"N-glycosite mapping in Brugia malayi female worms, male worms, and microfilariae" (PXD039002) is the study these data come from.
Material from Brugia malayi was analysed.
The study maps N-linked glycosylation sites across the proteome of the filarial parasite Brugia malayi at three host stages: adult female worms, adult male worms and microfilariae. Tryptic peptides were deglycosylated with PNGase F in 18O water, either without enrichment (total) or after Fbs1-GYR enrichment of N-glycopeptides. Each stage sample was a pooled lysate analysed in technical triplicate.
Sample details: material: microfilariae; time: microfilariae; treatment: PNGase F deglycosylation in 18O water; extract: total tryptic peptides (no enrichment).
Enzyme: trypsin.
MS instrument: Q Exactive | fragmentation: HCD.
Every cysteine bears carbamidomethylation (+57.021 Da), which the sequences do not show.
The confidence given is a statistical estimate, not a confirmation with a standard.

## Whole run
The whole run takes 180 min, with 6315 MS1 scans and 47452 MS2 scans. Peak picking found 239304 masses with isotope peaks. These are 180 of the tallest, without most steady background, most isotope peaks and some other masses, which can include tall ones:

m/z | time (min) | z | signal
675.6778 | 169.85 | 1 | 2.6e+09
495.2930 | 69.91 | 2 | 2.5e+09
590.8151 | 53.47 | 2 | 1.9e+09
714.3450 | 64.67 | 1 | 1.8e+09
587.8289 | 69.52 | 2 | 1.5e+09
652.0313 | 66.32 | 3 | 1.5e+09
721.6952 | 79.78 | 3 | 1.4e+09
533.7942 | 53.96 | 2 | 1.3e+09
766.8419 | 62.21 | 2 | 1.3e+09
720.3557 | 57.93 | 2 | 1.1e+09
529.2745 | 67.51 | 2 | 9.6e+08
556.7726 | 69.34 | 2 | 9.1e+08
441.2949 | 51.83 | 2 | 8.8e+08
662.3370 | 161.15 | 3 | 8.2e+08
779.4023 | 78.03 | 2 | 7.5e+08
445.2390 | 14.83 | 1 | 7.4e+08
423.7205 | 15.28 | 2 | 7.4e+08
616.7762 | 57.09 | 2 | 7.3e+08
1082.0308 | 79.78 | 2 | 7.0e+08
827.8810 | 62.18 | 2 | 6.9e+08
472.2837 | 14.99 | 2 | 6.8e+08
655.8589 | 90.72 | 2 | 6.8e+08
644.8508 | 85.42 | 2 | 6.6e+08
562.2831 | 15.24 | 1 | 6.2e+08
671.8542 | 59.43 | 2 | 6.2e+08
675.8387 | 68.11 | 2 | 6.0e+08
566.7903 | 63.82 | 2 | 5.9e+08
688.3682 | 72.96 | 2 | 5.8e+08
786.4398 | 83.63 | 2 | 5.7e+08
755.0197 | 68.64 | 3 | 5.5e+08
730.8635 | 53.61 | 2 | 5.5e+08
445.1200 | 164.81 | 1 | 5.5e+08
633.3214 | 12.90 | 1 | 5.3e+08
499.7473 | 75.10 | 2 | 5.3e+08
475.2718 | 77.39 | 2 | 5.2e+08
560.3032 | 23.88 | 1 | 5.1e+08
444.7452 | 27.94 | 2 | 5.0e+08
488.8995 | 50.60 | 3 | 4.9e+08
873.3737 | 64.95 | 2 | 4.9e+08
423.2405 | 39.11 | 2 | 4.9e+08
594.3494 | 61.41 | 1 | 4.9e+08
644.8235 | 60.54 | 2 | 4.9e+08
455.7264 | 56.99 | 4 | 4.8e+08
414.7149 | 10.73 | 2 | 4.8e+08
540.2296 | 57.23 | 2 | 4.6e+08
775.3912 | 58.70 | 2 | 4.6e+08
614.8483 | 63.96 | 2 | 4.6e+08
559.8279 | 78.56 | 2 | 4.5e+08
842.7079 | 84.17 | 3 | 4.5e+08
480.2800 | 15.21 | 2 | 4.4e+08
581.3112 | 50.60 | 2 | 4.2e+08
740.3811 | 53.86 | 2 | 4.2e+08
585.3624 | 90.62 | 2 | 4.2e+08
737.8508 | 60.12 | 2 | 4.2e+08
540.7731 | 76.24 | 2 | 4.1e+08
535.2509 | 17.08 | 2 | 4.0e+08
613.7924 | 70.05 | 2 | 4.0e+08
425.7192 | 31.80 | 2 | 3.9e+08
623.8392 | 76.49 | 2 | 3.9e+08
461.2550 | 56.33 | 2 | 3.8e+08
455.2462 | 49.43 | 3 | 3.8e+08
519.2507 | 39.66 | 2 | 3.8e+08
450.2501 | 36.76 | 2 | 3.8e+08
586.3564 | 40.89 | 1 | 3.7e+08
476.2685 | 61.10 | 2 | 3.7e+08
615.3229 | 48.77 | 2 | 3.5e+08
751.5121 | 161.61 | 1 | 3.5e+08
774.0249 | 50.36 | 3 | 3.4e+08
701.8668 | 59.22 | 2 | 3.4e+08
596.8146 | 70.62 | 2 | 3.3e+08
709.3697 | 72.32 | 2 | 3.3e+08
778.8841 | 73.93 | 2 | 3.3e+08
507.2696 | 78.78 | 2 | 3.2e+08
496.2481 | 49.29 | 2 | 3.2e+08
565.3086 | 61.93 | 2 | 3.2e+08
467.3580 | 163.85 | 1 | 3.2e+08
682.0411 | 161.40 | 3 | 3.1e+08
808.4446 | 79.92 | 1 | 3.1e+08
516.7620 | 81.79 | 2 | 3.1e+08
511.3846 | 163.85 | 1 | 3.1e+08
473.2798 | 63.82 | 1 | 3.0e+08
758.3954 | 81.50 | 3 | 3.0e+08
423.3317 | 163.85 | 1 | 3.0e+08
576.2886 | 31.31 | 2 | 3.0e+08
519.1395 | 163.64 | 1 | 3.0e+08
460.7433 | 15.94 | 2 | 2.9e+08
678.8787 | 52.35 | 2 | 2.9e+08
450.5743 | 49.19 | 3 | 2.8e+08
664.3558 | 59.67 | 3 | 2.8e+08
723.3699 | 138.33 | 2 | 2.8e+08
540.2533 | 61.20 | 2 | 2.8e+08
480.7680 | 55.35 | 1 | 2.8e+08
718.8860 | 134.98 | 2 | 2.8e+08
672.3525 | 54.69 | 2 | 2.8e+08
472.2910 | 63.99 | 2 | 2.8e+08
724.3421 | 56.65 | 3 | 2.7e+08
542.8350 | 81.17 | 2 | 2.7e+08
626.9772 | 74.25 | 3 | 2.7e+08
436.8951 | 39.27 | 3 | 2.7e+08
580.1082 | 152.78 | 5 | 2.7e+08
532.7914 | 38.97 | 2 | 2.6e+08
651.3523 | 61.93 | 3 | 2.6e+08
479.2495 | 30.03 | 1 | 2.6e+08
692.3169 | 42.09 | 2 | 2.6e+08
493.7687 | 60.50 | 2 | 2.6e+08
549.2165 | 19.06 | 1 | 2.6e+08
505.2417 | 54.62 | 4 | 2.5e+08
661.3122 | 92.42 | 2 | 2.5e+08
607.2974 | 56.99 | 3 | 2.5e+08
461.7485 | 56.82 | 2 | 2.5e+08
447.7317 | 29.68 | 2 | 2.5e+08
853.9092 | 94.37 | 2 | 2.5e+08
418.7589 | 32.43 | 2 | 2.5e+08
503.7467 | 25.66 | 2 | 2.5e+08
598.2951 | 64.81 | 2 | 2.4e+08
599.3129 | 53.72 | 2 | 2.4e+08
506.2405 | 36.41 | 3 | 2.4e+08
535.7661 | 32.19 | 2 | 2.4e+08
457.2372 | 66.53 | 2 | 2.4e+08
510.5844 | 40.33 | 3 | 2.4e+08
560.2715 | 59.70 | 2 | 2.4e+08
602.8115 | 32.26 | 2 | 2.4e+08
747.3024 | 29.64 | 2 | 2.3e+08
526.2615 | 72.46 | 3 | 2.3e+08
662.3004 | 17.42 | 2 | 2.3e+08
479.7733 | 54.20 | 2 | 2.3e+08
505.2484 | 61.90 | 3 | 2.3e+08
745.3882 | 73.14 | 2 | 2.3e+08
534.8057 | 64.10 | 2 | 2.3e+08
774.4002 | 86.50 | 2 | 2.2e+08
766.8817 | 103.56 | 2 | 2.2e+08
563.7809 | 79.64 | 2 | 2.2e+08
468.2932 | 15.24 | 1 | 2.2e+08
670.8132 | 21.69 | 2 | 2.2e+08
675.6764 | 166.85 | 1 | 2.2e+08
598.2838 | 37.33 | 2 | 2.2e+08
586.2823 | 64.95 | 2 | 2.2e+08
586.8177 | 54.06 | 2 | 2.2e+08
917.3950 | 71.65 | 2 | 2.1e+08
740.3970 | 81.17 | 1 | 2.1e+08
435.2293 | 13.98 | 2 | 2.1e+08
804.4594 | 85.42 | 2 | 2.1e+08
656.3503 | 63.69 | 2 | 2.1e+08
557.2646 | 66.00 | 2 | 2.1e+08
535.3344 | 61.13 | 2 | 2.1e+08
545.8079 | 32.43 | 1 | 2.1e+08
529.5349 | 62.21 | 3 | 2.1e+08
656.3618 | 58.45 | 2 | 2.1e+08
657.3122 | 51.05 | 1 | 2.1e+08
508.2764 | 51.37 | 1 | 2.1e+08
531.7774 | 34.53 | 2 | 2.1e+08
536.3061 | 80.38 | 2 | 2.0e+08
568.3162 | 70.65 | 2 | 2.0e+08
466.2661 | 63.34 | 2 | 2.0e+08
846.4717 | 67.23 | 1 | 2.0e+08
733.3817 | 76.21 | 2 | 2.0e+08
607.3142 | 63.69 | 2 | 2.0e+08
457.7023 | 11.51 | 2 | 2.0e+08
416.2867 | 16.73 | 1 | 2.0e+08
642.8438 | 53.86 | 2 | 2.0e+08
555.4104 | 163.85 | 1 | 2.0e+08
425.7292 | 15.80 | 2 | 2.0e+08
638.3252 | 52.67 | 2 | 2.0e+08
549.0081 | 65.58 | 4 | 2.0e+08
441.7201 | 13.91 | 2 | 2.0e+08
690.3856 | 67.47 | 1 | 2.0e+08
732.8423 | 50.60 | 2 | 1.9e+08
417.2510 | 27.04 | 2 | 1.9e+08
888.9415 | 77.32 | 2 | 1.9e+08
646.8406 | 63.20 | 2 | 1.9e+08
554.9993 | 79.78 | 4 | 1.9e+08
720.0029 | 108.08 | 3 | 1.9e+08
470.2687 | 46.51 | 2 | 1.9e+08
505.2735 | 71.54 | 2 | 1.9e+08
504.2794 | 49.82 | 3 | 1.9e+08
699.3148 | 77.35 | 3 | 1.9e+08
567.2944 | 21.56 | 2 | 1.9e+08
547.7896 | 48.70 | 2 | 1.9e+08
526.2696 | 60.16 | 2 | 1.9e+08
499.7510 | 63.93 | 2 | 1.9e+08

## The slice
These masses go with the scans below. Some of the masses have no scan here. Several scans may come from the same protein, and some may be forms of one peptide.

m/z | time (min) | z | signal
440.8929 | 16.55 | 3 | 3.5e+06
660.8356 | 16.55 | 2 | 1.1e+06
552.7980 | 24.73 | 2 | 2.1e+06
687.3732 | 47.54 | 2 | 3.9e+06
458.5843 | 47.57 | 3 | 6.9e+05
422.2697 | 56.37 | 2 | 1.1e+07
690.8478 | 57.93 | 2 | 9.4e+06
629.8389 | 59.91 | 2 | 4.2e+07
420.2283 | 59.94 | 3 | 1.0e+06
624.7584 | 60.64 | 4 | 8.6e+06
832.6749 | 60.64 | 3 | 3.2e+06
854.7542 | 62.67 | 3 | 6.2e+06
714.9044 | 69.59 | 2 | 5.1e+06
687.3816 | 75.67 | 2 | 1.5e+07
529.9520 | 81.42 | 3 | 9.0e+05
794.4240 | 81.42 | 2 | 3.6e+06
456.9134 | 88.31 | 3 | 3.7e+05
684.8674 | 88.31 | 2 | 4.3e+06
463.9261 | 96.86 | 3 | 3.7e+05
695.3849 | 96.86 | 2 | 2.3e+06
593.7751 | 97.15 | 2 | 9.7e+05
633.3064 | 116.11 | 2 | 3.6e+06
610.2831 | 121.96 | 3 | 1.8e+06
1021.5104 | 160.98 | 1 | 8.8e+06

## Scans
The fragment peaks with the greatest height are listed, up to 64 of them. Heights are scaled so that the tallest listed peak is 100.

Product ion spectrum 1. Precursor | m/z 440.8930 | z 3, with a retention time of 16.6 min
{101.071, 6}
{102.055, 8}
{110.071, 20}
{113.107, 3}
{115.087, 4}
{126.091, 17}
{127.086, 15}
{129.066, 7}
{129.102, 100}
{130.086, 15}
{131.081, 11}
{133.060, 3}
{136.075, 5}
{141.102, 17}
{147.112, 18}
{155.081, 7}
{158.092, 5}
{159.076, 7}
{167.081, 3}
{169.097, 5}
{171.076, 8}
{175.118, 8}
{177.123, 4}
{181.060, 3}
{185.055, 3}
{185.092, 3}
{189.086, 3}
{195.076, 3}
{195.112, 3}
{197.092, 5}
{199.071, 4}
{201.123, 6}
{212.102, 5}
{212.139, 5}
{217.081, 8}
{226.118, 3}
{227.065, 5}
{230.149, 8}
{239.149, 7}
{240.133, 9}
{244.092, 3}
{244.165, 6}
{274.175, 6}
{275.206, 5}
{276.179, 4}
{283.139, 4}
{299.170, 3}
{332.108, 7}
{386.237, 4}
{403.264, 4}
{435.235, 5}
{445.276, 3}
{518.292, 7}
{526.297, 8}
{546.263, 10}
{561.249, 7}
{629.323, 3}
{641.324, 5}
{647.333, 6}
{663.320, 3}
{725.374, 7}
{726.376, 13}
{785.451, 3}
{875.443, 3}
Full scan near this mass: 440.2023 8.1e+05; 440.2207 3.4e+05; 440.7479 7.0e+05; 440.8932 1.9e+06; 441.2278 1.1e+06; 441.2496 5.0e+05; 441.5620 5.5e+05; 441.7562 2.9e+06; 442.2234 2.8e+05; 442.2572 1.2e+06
Marked peaks: 147.112: y1 | 275.206: y2 | 403.264: y3 | 518.292: y4 | 647.333: y5 | 875.443: y7 | 546.263: y9 2+ | 230.149: b2 | 561.249: b5 | 129.102: y1-H2O | 130.086: y1-NH3 | 386.237: y3-NH3 | 629.323: y5-H2O | 212.139: b2-H2O | 101.071: immonium Q | 102.055: immonium E
Rank 1: TKTDDLEDQKK - 0.99
Protein: Uncharacterized protein (Bm11073, A0A4E9FP93)

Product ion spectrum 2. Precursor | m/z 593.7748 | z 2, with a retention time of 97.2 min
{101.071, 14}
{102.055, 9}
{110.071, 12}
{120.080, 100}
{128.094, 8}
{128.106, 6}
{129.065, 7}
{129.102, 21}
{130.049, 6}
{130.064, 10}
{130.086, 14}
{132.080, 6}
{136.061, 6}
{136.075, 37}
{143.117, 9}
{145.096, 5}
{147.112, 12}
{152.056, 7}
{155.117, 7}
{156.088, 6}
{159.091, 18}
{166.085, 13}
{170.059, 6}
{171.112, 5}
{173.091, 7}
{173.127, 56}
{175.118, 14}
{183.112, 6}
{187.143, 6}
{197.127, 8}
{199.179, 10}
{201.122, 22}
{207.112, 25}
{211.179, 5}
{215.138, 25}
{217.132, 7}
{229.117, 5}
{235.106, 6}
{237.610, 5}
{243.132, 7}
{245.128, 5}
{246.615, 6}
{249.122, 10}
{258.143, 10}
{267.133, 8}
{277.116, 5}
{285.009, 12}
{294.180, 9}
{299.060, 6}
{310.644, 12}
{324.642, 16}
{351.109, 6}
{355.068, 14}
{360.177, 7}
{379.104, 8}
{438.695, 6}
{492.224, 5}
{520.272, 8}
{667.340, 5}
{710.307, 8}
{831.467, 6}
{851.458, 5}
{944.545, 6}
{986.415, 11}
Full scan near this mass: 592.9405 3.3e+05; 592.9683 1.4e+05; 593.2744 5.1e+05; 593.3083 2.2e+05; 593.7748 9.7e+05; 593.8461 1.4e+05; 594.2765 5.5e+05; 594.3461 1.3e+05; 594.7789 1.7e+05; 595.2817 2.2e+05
Marked peaks: 147.112: y1 | 294.180: y2 | 710.307: y5 | 986.415: y7 | 201.122: b2 | 129.102: y1-H2O | 130.086: y1-NH3 | 183.112: b2-H2O | 173.127: a2 | 102.055: immonium E | 120.080: immonium F | 159.091: immonium W
Rank 1: SLFEWDDFK - 0.60
Protein: Bromodomain containing protein (Bma-baz-2, A0A4E9F4X7), if the peptide is right

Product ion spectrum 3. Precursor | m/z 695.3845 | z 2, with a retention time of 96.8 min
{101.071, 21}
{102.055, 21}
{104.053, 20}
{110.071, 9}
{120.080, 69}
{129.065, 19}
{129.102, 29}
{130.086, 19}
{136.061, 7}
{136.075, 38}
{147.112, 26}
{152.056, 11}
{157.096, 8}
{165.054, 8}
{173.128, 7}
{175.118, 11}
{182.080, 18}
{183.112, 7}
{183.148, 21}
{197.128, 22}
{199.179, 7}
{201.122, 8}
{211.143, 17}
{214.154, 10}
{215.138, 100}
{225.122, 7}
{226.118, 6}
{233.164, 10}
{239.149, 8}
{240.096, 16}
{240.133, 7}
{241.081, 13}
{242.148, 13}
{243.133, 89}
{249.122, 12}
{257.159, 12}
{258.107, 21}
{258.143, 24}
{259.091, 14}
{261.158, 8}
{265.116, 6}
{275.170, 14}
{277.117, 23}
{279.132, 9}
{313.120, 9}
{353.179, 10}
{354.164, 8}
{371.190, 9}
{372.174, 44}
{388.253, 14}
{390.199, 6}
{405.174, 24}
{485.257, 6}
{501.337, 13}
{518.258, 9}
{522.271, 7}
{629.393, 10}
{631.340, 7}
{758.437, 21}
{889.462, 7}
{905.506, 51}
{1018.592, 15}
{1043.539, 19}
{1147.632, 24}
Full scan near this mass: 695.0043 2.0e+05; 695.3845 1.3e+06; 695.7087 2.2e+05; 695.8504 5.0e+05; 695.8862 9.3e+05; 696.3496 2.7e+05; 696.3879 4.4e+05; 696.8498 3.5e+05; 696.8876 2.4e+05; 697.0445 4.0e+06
Marked peaks: 147.112: y1 | 275.170: y2 | 388.253: y3 | 501.337: y4 | 629.393: y5 | 758.437: y6 | 905.506: y7 | 1018.592: y8 | 1147.632: y9 | 243.133: b2 | 372.174: b3 | 485.257: b4 | 129.102: y1-H2O | 130.086: y1-NH3 | 257.159: y2-H2O | 258.143: y2-NH3 | 225.122: b2-H2O | 354.164: b3-H2O | 215.138: a2 | 214.154: internal QL-CO | 233.164: internal IF-CO | 240.096: internal EQ-H2O | 241.081: internal EE-H2O | 242.148: internal QL | 249.122: internal FE-CO | 258.107: internal EQ | 259.091: internal EE | 261.158: internal IF | 277.117: internal FE | 353.179: internal EQL-H2O | 371.190: internal EQL | 390.199: internal EIF | 405.174: internal FEQ | 518.258: internal IFEQ | 101.071: immonium Q | 102.055: immonium E | 120.080: immonium F
Rank 1: LEEIFEQLIQK - 0.99
Protein: BMA-NPP-6, isoform b (bma-npp-6, A0A0J9XTW7)

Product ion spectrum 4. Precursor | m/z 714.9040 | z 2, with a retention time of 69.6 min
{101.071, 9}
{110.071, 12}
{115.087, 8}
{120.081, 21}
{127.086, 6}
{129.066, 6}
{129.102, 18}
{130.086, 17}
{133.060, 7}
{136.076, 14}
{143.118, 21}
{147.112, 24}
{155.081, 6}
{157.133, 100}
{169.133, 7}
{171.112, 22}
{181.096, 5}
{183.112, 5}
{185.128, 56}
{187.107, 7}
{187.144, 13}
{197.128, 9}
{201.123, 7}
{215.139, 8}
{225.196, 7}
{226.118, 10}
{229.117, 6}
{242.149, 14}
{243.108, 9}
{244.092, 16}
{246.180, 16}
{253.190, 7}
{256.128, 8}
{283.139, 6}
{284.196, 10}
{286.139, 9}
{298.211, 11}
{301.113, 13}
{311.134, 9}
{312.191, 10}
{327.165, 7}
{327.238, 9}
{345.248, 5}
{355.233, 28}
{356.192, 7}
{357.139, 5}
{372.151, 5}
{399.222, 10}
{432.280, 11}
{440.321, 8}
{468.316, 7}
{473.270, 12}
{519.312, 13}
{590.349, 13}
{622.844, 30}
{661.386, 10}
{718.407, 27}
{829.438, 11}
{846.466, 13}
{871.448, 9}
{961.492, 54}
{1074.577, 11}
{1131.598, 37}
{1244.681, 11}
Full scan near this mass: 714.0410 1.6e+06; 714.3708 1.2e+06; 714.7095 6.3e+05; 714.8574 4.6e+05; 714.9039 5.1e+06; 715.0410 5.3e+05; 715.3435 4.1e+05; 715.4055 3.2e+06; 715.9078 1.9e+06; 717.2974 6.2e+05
Marked peaks: 147.112: y1 | 246.180: y2 | 345.248: y3 | 432.280: y4 | 519.312: y5 | 590.349: y6 | 661.386: y7 | 718.407: y8 | 846.466: y9 | 961.492: y10 | 1074.577: y11 | 1131.598: y12 | 1244.681: y13 | 622.844: y13 2+ | 185.128: b2 | 298.211: b3 | 355.233: b4 | 468.316: b5 | 129.102: y1-H2O | 130.086: y1-NH3 | 327.238: y3-H2O | 829.438: y9-NH3 | 157.133: a2 | 440.321: a5 | 129.066: internal GA | 143.118: internal LG-CO | 171.112: internal LG | 187.107: internal SV | 201.123: internal ID-CO | 229.117: internal ID | 244.092: internal DQ | 284.196: internal ILG | 286.139: internal GID | 301.113: internal DQG | 372.151: internal DQGA | 399.222: internal LGID | 101.071: immonium Q
Rank 1: AILGIDQGAASSVVK - 0.99
Protein: BMA-DNJ-29 (bma-dnj-29, A0A1U7F4E3)

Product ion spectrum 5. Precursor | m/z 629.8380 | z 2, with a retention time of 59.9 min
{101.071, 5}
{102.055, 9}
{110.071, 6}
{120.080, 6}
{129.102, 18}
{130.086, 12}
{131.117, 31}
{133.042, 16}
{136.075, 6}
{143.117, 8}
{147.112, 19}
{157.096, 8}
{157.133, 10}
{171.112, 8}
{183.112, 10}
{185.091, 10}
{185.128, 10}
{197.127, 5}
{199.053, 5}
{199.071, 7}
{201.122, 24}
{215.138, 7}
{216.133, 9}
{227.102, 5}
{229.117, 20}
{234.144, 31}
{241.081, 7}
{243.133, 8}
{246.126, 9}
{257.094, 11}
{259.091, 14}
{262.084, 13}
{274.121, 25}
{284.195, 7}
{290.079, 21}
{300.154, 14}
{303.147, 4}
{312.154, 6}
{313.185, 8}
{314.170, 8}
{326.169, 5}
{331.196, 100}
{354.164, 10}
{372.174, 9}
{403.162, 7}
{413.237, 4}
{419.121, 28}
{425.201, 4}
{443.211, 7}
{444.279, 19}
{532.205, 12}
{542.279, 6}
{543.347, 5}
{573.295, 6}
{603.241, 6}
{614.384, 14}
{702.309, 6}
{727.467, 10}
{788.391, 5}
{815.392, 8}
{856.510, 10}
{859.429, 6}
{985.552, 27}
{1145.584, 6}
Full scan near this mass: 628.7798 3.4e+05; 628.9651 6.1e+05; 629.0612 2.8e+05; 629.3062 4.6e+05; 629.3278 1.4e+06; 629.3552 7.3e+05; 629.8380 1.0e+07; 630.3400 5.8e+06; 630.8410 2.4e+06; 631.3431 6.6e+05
Marked peaks: 147.112: y1 | 234.144: y2 | 331.196: y3 | 444.279: y4 | 543.347: y5 | 614.384: y6 | 727.467: y7 | 856.510: y8 | 985.552: y9 | 1145.584: y10 | 573.295: y10 2+ | 274.121: b2 | 403.162: b3 | 532.205: b4 | 815.392: b7 | 129.102: y1-H2O | 130.086: y1-NH3 | 216.133: y2-H2O | 313.185: y3-H2O | 314.170: y3-NH3 | 246.126: a2 | 143.117: internal AV-CO | 157.096: internal PS-CO | 157.133: internal IA-CO | 171.112: internal AV | 185.091: internal PS | 185.128: internal IA | 215.138: internal EI-CO | 241.081: internal EE-H2O | 243.133: internal EI | 259.091: internal EE | 262.084: internal CE-CO | 284.195: internal IAV | 290.079: internal CE | 354.164: internal EEI-H2O | 372.174: internal EEI | 413.237: internal EIAV | 419.121: internal CEE | 443.211: internal EEIA | 102.055: immonium E | 133.042: immonium C(cam)
Rank 1: ICEEIAVIPSK - 0.99
Protein: Small ribosomal subunit protein eS17 (Bma-rps-17, A0A1I9G0F4)

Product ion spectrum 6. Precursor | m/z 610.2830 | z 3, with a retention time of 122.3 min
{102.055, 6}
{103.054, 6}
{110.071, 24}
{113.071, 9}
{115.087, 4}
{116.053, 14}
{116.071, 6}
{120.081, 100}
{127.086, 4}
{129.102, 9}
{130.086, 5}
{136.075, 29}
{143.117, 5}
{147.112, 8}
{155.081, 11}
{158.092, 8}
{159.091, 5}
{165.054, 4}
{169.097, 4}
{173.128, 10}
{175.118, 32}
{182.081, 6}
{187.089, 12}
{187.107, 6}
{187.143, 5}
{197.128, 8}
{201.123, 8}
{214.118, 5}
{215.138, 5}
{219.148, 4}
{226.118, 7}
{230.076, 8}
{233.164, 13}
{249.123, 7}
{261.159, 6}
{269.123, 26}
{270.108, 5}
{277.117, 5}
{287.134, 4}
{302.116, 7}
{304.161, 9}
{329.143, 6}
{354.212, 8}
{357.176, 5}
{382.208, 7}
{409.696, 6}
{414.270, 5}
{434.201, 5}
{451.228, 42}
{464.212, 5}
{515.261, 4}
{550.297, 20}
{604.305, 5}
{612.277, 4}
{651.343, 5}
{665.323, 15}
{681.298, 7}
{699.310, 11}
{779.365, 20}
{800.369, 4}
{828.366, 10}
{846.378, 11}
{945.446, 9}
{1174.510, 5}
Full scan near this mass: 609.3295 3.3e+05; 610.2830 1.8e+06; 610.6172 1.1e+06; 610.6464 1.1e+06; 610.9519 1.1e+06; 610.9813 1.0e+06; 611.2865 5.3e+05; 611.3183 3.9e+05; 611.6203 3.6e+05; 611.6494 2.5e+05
Marked peaks: none
Rank 1: no peptide assigned

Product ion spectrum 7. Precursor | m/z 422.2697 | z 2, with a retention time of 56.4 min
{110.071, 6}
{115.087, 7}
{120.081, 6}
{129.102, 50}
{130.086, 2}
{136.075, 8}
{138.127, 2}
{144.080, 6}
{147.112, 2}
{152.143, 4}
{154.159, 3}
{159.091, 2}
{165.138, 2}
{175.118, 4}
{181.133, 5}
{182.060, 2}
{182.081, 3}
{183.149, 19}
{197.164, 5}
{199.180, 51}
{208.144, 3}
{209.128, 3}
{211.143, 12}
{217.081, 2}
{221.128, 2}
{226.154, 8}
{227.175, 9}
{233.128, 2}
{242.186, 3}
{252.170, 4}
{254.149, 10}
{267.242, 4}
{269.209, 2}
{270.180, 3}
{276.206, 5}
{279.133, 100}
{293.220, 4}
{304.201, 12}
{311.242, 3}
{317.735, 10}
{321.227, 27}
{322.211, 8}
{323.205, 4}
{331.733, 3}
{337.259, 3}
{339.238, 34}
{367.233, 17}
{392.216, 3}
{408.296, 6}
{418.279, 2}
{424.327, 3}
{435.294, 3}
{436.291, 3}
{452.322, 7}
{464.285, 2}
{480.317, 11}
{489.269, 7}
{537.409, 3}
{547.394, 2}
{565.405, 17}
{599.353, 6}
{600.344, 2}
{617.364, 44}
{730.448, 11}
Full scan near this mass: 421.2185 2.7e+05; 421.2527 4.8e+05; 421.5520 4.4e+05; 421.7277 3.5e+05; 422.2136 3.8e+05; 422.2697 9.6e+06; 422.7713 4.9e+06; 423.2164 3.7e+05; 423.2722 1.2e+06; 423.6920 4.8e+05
Marked peaks: 182.081: y1 | 279.133: y2 | 392.216: y3 | 489.269: y4 | 617.364: y5 | 730.448: y6 | 227.175: b2 | 452.322: b4 | 565.405: b5 | 331.733: b6 2+ | 337.259: b3-H2O | 435.294: b4-NH3 | 547.394: b5-H2O | 199.180: a2 | 424.327: a4 | 537.409: a5 | 183.149: internal PL-CO | 211.143: internal PL | 226.154: internal KP | 242.186: internal IK | 339.238: internal IKP | 436.291: internal KPLP | 136.075: immonium Y
Rank 1: LIKPLPY - 0.99
Protein: Bm2468 (Bm17155, A0A0H5S1S2)

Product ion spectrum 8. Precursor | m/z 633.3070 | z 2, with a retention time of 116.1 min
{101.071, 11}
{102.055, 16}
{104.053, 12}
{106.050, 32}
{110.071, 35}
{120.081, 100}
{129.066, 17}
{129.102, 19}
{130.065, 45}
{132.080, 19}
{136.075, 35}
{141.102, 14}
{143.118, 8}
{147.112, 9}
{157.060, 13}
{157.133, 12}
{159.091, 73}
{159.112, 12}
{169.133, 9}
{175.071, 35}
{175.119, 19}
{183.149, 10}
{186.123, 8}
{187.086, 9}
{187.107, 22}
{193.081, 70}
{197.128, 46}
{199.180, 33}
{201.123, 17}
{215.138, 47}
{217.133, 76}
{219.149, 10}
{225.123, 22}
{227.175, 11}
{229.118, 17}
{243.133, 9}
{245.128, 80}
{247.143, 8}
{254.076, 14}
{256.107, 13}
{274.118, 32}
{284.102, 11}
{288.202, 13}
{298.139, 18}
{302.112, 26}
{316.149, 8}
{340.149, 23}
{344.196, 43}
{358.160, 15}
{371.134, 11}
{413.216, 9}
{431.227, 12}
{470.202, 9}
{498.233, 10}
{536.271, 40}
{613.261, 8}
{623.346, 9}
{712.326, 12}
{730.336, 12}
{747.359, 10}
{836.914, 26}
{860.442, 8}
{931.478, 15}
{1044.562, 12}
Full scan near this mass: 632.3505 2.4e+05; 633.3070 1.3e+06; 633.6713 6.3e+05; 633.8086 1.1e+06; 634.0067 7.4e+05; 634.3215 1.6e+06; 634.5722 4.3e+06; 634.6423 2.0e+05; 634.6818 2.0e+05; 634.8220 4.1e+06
Marked peaks: 106.050: y1 | 193.081: y2 | 536.271: y5 | 243.133: b2 | 358.160: b3 | 730.336: b6 | 175.071: y2-H2O | 225.123: b2-H2O | 340.149: b3-H2O | 613.261: b5-H2O | 712.326: b6-H2O | 102.055: a1 | 215.138: a2 | 344.196: internal VPF | 431.227: internal SVPF | 120.081: immonium F | 159.091: immonium W
Rank 1: EIDWSVPFVSS - 0.85
Protein: carbonyl reductase (NADPH) (Bm1_44405, A0A0K0IP49)
Probably co-isolated: LLDWAQQLAIEEEGKR, charge 3, m/z 633.67; its peaks: 175.119: y1 | 227.175: b2 | 747.359: y6 | 860.442: y7 | 931.478: y8 | 1044.562: y9

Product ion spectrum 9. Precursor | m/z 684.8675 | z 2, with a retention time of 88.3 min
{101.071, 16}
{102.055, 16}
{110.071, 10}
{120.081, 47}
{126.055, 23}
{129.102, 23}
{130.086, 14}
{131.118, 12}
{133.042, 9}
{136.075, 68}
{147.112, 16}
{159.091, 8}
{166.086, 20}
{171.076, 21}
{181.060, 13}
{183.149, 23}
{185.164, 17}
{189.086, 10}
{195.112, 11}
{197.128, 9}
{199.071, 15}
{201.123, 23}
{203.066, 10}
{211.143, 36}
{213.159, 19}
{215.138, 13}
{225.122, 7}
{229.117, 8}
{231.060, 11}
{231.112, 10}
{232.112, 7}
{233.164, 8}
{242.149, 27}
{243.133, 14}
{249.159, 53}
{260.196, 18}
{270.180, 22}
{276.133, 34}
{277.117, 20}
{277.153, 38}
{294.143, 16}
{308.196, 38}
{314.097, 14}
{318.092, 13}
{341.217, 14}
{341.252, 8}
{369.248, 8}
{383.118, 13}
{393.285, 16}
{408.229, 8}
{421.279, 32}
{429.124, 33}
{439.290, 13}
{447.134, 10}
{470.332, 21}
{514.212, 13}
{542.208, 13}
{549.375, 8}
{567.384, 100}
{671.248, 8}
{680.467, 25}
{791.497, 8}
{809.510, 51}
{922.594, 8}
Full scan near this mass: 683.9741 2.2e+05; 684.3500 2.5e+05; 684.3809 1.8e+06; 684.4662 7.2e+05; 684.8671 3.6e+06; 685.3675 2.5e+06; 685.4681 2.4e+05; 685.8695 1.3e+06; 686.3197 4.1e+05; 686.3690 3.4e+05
Marked peaks: 147.112: y1 | 260.196: y2 | 470.332: y4 | 567.384: y5 | 680.467: y6 | 809.510: y7 | 922.594: y8 | 447.134: b4 | 129.102: y1-H2O | 130.086: y1-NH3 | 791.497: y7-H2O | 199.071: b2-H2O | 314.097: b3-H2O | 429.124: b4-H2O | 542.208: b5-H2O | 671.248: b6-H2O | 102.055: a1 | 189.086: a2 | 308.196: internal LPP | 318.092: internal SDD | 421.279: internal LPPL
Rank 1: ESDDIELPPLIK - 0.99
Protein: BMA-DNJ-29 (bma-dnj-29, A0A1U7F4E3)

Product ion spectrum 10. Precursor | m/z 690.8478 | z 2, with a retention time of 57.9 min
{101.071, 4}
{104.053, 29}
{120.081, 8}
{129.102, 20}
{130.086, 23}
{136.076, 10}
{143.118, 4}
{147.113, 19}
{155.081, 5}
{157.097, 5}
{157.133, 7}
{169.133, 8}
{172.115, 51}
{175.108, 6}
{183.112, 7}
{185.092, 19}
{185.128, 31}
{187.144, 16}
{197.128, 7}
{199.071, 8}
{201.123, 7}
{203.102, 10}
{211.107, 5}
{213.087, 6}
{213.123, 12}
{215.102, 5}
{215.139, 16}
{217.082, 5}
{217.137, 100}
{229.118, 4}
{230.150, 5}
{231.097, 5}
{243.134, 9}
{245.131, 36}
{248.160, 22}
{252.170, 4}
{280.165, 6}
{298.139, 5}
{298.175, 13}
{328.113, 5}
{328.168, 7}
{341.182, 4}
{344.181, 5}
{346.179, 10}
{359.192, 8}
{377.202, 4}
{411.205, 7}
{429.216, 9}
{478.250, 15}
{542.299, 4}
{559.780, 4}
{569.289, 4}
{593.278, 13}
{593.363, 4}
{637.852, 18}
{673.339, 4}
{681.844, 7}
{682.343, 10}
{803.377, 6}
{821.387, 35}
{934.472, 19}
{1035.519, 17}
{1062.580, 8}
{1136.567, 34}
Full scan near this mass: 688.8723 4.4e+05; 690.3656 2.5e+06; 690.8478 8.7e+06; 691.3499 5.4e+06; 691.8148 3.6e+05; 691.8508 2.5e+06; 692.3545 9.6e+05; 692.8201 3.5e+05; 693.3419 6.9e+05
Marked peaks: 147.113: y1 | 248.160: y2 | 377.202: y3 | 478.250: y4 | 593.278: y5 | 821.387: y7 | 934.472: y8 | 1035.519: y9 | 1136.567: y10 | 245.131: b2 | 346.179: b3 | 129.102: y1-H2O | 130.086: y1-NH3 | 230.150: y2-H2O | 359.192: y3-H2O | 803.377: y7-H2O | 559.780: y10-H2O 2+ | 328.168: b3-H2O | 429.216: b4-H2O | 542.299: b5-H2O | 217.137: a2 | 681.844: parent-H2O 2+ | 175.108: internal TT-CO | 185.092: internal TT-H2O | 187.144: internal LT-CO | 197.128: internal LT-H2O | 199.071: internal DT-H2O | 201.123: internal EV-CO | 203.102: internal TT | 211.107: internal EV-H2O | 213.087: internal TE-H2O | 215.102: internal VD | 215.139: internal LT | 217.082: internal DT | 229.118: internal EV | 231.097: internal TE | 243.134: internal IE | 344.181: internal TIE | 104.053: immonium M | 682.343: parent-H2O 2+ isotope
Rank 1: MLTTIEVDTETK - 0.99
Protein: Small ribosomal subunit protein eS17 (Bma-rps-17, A0A1I9G0F4)

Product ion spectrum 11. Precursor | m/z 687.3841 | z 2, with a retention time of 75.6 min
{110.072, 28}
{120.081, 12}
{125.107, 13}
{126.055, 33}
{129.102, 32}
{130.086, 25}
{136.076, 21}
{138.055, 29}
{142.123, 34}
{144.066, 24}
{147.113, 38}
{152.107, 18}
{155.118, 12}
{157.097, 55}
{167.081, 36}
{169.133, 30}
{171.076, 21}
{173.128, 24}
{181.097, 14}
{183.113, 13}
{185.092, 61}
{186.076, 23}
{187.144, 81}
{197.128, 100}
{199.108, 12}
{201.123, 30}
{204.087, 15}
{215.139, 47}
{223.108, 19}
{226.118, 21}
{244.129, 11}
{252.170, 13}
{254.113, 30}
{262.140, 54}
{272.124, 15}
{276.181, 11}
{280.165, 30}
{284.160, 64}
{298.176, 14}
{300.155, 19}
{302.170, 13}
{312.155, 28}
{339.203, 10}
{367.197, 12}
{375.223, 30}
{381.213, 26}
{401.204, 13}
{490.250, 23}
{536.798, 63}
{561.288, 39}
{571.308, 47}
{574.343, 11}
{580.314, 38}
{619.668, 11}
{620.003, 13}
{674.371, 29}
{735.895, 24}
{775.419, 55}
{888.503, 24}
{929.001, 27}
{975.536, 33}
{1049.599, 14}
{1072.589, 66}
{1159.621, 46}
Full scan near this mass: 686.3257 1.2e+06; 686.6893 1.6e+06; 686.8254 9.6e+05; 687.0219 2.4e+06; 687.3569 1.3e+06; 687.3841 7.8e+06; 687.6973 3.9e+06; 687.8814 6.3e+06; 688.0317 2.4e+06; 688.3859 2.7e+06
Marked peaks: 147.113: y1 | 262.140: y2 | 375.223: y3 | 490.250: y4 | 561.288: y5 | 674.371: y6 | 775.419: y7 | 888.503: y8 | 975.536: y9 | 1072.589: y10 | 536.798: y10 2+ | 1159.621: y11 | 580.314: y11 2+ | 215.139: b2 | 302.170: b3 | 129.102: y1-H2O | 130.086: y1-NH3 | 244.129: y2-H2O | 571.308: y11-H2O 2+ | 197.128: b2-H2O | 284.160: b3-H2O | 381.213: b4-H2O | 187.144: a2 | 157.097: internal SP-CO | 167.081: internal SP-H2O | 173.128: internal SL-CO | 183.113: internal SL-H2O | 185.092: internal SP | 201.123: internal SL | 254.113: internal SPS-H2O | 272.124: internal SPS | 280.165: internal PSL-H2O | 298.176: internal PSL | 300.155: internal IAD | 401.204: internal TIAD
Rank 1: LTSPSLTIADIDK - 0.90
Protein: carbonyl reductase (NADPH) (Bm1_44405, A0A0K0IP49)

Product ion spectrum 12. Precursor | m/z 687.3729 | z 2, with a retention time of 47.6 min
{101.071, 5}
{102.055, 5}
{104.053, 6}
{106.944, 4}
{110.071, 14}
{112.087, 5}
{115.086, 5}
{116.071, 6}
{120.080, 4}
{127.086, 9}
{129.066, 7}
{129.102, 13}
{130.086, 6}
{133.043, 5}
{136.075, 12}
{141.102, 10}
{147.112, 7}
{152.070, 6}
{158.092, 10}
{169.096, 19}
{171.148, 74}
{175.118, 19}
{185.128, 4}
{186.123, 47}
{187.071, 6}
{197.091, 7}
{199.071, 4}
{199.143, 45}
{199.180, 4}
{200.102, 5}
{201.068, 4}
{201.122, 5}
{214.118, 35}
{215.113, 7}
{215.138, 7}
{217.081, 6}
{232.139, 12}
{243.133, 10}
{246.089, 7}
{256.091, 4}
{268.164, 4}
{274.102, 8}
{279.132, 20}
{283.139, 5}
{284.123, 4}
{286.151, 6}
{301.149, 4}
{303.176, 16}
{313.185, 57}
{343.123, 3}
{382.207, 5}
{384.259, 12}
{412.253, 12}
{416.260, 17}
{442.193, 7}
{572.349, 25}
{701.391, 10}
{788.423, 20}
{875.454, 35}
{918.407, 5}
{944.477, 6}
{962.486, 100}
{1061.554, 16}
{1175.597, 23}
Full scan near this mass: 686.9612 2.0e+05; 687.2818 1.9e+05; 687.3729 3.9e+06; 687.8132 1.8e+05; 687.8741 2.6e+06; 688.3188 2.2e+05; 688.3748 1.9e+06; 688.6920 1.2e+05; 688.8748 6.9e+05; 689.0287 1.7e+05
Marked peaks: 175.118: y1 | 232.139: y2 | 303.176: y3 | 416.260: y4 | 572.349: y6 | 701.391: y7 | 788.423: y8 | 875.454: y9 | 962.486: y10 | 1061.554: y11 | 1175.597: y12 | 199.143: b2 | 313.185: b3 | 412.253: b4 | 158.092: y1-NH3 | 215.113: y2-NH3 | 286.151: y3-NH3 | 944.477: y10-H2O | 171.148: a2 | 384.259: a4 | 101.071: internal AG-CO | 129.066: internal AG | 185.128: internal IA | 186.123: internal VN-CO | 187.071: internal EG | 199.071: internal SE-H2O | 214.118: internal VN | 217.081: internal SE | 256.091: internal SEG-H2O | 274.102: internal SEG | 283.139: internal NVS-H2O | 301.149: internal NVS | 102.055: immonium E | 112.087: immonium R-NH3
Rank 1: VVNVSSSEGVIAGR - 0.99
Protein: carbonyl reductase (NADPH) (Bm1_44405, A0A0K0IP49)

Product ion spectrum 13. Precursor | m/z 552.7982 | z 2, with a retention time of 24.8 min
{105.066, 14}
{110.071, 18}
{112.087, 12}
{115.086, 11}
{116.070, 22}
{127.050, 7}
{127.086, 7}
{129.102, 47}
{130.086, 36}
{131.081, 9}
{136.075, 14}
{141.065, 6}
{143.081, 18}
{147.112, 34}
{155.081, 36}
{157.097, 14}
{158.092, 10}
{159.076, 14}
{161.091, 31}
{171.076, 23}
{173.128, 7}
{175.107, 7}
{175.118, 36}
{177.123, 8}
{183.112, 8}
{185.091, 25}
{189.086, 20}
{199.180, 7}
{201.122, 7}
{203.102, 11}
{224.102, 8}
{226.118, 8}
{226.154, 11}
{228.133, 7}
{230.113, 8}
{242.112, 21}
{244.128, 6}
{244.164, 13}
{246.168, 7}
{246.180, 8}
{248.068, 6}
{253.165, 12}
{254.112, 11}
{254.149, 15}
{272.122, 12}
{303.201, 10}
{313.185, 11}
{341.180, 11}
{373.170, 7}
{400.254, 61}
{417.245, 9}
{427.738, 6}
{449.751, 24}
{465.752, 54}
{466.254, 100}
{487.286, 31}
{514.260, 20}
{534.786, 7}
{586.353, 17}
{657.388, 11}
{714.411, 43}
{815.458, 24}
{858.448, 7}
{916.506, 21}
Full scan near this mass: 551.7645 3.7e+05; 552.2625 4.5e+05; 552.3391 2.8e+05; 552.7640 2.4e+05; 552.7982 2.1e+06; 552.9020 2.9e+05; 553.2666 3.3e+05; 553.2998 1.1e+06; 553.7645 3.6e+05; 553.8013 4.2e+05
Marked peaks: 147.112: y1 | 246.180: y2 | 303.201: y3 | 400.254: y4 | 487.286: y5 | 586.353: y6 | 657.388: y7 | 714.411: y8 | 815.458: y9 | 916.506: y10 | 189.086: b2 | 129.102: y1-H2O | 130.086: y1-NH3 | 449.751: y10-H2O 2+ | 171.076: b2-H2O | 272.122: b3-H2O | 373.170: b4-H2O | 161.091: a2 | 224.102: internal SPG-H2O | 228.133: internal GAV | 230.113: internal TGA | 242.112: internal SPG | 254.149: internal PGV | 341.180: internal VSPG
Rank 1: TSTTGAVSPGVK - 0.99
Protein: Bm2468 (Bm17155, A0A0H5S1S2)

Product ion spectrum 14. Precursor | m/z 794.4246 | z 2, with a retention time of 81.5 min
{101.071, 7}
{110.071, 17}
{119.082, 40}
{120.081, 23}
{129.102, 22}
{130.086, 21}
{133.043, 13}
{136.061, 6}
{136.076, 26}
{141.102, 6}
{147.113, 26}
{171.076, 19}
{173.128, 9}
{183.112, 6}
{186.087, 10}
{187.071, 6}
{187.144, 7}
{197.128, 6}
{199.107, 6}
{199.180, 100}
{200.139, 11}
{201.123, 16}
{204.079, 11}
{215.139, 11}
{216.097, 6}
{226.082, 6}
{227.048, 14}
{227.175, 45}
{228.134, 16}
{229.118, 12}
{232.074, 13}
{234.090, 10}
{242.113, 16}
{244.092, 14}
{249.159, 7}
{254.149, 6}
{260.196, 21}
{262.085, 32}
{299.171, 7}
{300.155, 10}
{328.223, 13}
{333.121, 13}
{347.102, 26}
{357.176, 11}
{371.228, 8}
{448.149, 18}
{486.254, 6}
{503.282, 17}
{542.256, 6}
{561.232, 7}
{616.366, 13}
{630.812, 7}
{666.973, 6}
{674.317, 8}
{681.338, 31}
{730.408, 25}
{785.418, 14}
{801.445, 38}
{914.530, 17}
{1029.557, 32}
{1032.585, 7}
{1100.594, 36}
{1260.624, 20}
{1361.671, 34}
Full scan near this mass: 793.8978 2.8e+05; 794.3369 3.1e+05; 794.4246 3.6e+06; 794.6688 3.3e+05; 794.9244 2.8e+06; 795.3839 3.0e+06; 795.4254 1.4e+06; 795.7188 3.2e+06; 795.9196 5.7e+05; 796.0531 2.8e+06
Marked peaks: 147.113: y1 | 260.196: y2 | 503.282: y4 | 616.366: y5 | 730.408: y6 | 801.445: y7 | 914.530: y8 | 1029.557: y9 | 1100.594: y10 | 1260.624: y11 | 630.812: y11 2+ | 1361.671: y12 | 681.338: y12 2+ | 227.175: b2 | 328.223: b3 | 674.317: b6 | 129.102: y1-H2O | 130.086: y1-NH3 | 371.228: y3-H2O | 486.254: y4-NH3 | 199.180: a2 | 785.418: parent-H2O 2+ | 186.087: internal AN | 187.071: internal AD | 187.144: internal IT-CO | 197.128: internal IT-H2O | 200.139: internal NL-CO | 201.123: internal DL-CO | 204.079: internal CA-CO | 215.139: internal IT | 216.097: internal NE-CO | 226.082: internal NE-H2O | 228.134: internal NL | 229.118: internal DL | 232.074: internal CA | 234.090: internal TC-CO | 244.092: internal NE | 262.085: internal TC | 299.171: internal LAN | 300.155: internal ADL | 333.121: internal TCA | 347.102: internal CAD | 357.176: internal LNE | 448.149: internal TCAD | 133.043: immonium C(cam)
Rank 1: IITCADLANLNEIK - 0.99
Protein: BMA-DNJ-29 (bma-dnj-29, A0A1U7F4E3)

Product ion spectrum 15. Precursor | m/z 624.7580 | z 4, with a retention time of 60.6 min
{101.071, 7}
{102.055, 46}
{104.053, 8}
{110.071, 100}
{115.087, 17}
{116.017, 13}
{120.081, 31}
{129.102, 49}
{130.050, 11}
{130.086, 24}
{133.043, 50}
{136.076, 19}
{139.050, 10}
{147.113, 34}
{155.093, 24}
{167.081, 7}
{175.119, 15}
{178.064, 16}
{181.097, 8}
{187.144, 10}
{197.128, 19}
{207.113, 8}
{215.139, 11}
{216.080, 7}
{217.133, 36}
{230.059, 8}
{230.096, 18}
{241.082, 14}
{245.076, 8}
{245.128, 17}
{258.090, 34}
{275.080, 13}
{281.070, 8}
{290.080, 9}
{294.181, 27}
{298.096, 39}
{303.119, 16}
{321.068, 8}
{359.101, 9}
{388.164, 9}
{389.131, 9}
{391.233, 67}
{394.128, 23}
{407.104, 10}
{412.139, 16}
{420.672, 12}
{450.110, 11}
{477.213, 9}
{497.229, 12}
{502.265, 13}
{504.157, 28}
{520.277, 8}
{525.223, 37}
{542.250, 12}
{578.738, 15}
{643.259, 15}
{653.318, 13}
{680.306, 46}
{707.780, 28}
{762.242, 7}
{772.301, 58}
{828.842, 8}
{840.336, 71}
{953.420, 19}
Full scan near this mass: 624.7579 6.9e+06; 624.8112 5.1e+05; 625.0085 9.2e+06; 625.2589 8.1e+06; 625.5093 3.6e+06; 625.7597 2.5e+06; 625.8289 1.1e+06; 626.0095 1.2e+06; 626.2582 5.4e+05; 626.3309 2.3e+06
Marked peaks: 147.113: y1 | 294.181: y2 | 391.233: y3 | 520.277: y4 | 680.306: y5 | 840.336: y6 | 420.672: y6 2+ | 953.420: y7 | 477.213: y7 2+ | 298.096: b2 | 412.139: b3 | 525.223: b4 | 653.318: b5 | 578.738: b9 2+ | 643.259: b10 2+ | 707.780: b11 2+ | 772.301: b12 2+ | 828.842: b13 2+ | 129.102: y1-H2O | 130.086: y1-NH3 | 502.265: y4-H2O | 394.128: b3-H2O | 497.229: a4 | 217.133: internal PF-CO | 230.096: internal PC-CO | 245.076: internal DE | 245.128: internal PF | 258.090: internal PC | 275.080: internal CN | 290.080: internal CE | 321.068: internal CC | 388.164: internal CNL | 389.131: internal PCM | 407.104: internal CMD | 450.110: internal CCE | 504.157: internal PCMD | 762.242: internal PCMDEE | 102.055: immonium E | 104.053: immonium M | 110.071: immonium H | 120.081: immonium F | 133.043: immonium C(cam)
Rank 1: HCNLKPCMDEEELCCEPFK - 0.99
Protein: Uncharacterized protein (Bm11073, A0A4E9FP93)

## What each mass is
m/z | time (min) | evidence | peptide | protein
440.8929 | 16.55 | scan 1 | TKTDDLEDQKK | Uncharacterized protein (A0A4E9FP93)
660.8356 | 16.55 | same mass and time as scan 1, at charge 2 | TKTDDLEDQKK | Uncharacterized protein (A0A4E9FP93)
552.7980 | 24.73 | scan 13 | TSTTGAVSPGVK | Bm2468 (A0A0H5S1S2)
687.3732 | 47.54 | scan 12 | VVNVSSSEGVIAGR | carbonyl reductase (NADPH) (A0A0K0IP49)
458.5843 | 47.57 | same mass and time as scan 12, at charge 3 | VVNVSSSEGVIAGR | carbonyl reductase (NADPH) (A0A0K0IP49)
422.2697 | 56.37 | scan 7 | LIKPLPY | Bm2468 (A0A0H5S1S2)
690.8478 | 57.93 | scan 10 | MLTTIEVDTETK | Bma-rps-17
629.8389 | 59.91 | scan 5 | ICEEIAVIPSK | Bma-rps-17
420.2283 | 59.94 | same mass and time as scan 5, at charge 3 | ICEEIAVIPSK | Bma-rps-17
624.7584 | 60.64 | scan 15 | HCNLKPCMDEEELCCEPFK | Uncharacterized protein (A0A4E9FP93)
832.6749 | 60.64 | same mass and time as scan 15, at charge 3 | HCNLKPCMDEEELCCEPFK | Uncharacterized protein (A0A4E9FP93)
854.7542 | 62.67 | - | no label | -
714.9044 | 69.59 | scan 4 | AILGIDQGAASSVVK | bma-dnj-29
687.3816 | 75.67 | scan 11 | LTSPSLTIADIDK | carbonyl reductase (NADPH) (A0A0K0IP49)
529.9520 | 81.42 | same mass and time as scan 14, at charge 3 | IITCADLANLNEIK | bma-dnj-29
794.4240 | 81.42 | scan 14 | IITCADLANLNEIK | bma-dnj-29
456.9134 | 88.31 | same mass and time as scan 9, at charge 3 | ESDDIELPPLIK | bma-dnj-29
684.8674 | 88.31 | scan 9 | ESDDIELPPLIK | bma-dnj-29
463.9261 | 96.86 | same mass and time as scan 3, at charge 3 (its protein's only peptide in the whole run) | LEEIFEQLIQK | bma-npp-6 (rests on one peptide)
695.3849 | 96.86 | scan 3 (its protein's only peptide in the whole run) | LEEIFEQLIQK | bma-npp-6 (rests on one peptide)
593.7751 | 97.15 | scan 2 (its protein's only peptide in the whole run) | SLFEWDDFK (uncertain) | Bma-baz-2, if the peptide is right (rests on one peptide)
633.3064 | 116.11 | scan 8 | EIDWSVPFVSS | carbonyl reductase (NADPH) (A0A0K0IP49)
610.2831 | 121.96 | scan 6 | no label | -
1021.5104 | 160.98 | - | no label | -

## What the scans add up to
- Scans 1 and 15: 2 peptides of Uncharacterized protein (Bm11073, A0A4E9FP93). These scans cover residues 99-117 and 133-143 of its 359 residues.
- Scans 4, 9 and 14: 3 peptides of BMA-DNJ-29 (bma-dnj-29, A0A1U7F4E3). These scans cover residues 107-121, 268-279 and 399-412 of its 748 residues.
- Scans 5 and 10: 2 peptides of Small ribosomal subunit protein eS17 (Bma-rps-17, A0A1I9G0F4). These scans cover residues 36-46 and 97-108 of its 133 residues.
- Scans 7 and 13: 2 peptides of Bm2468 (Bm17155, A0A0H5S1S2). These scans cover residues 309-315 and 357-368 of its 383 residues.
- Scans 8, 11 and 12: 3 peptides of carbonyl reductase (NADPH) (Bm1_44405, A0A0K0IP49). These scans cover residues 173-186, 195-207 and 305-315 of its 315 residues.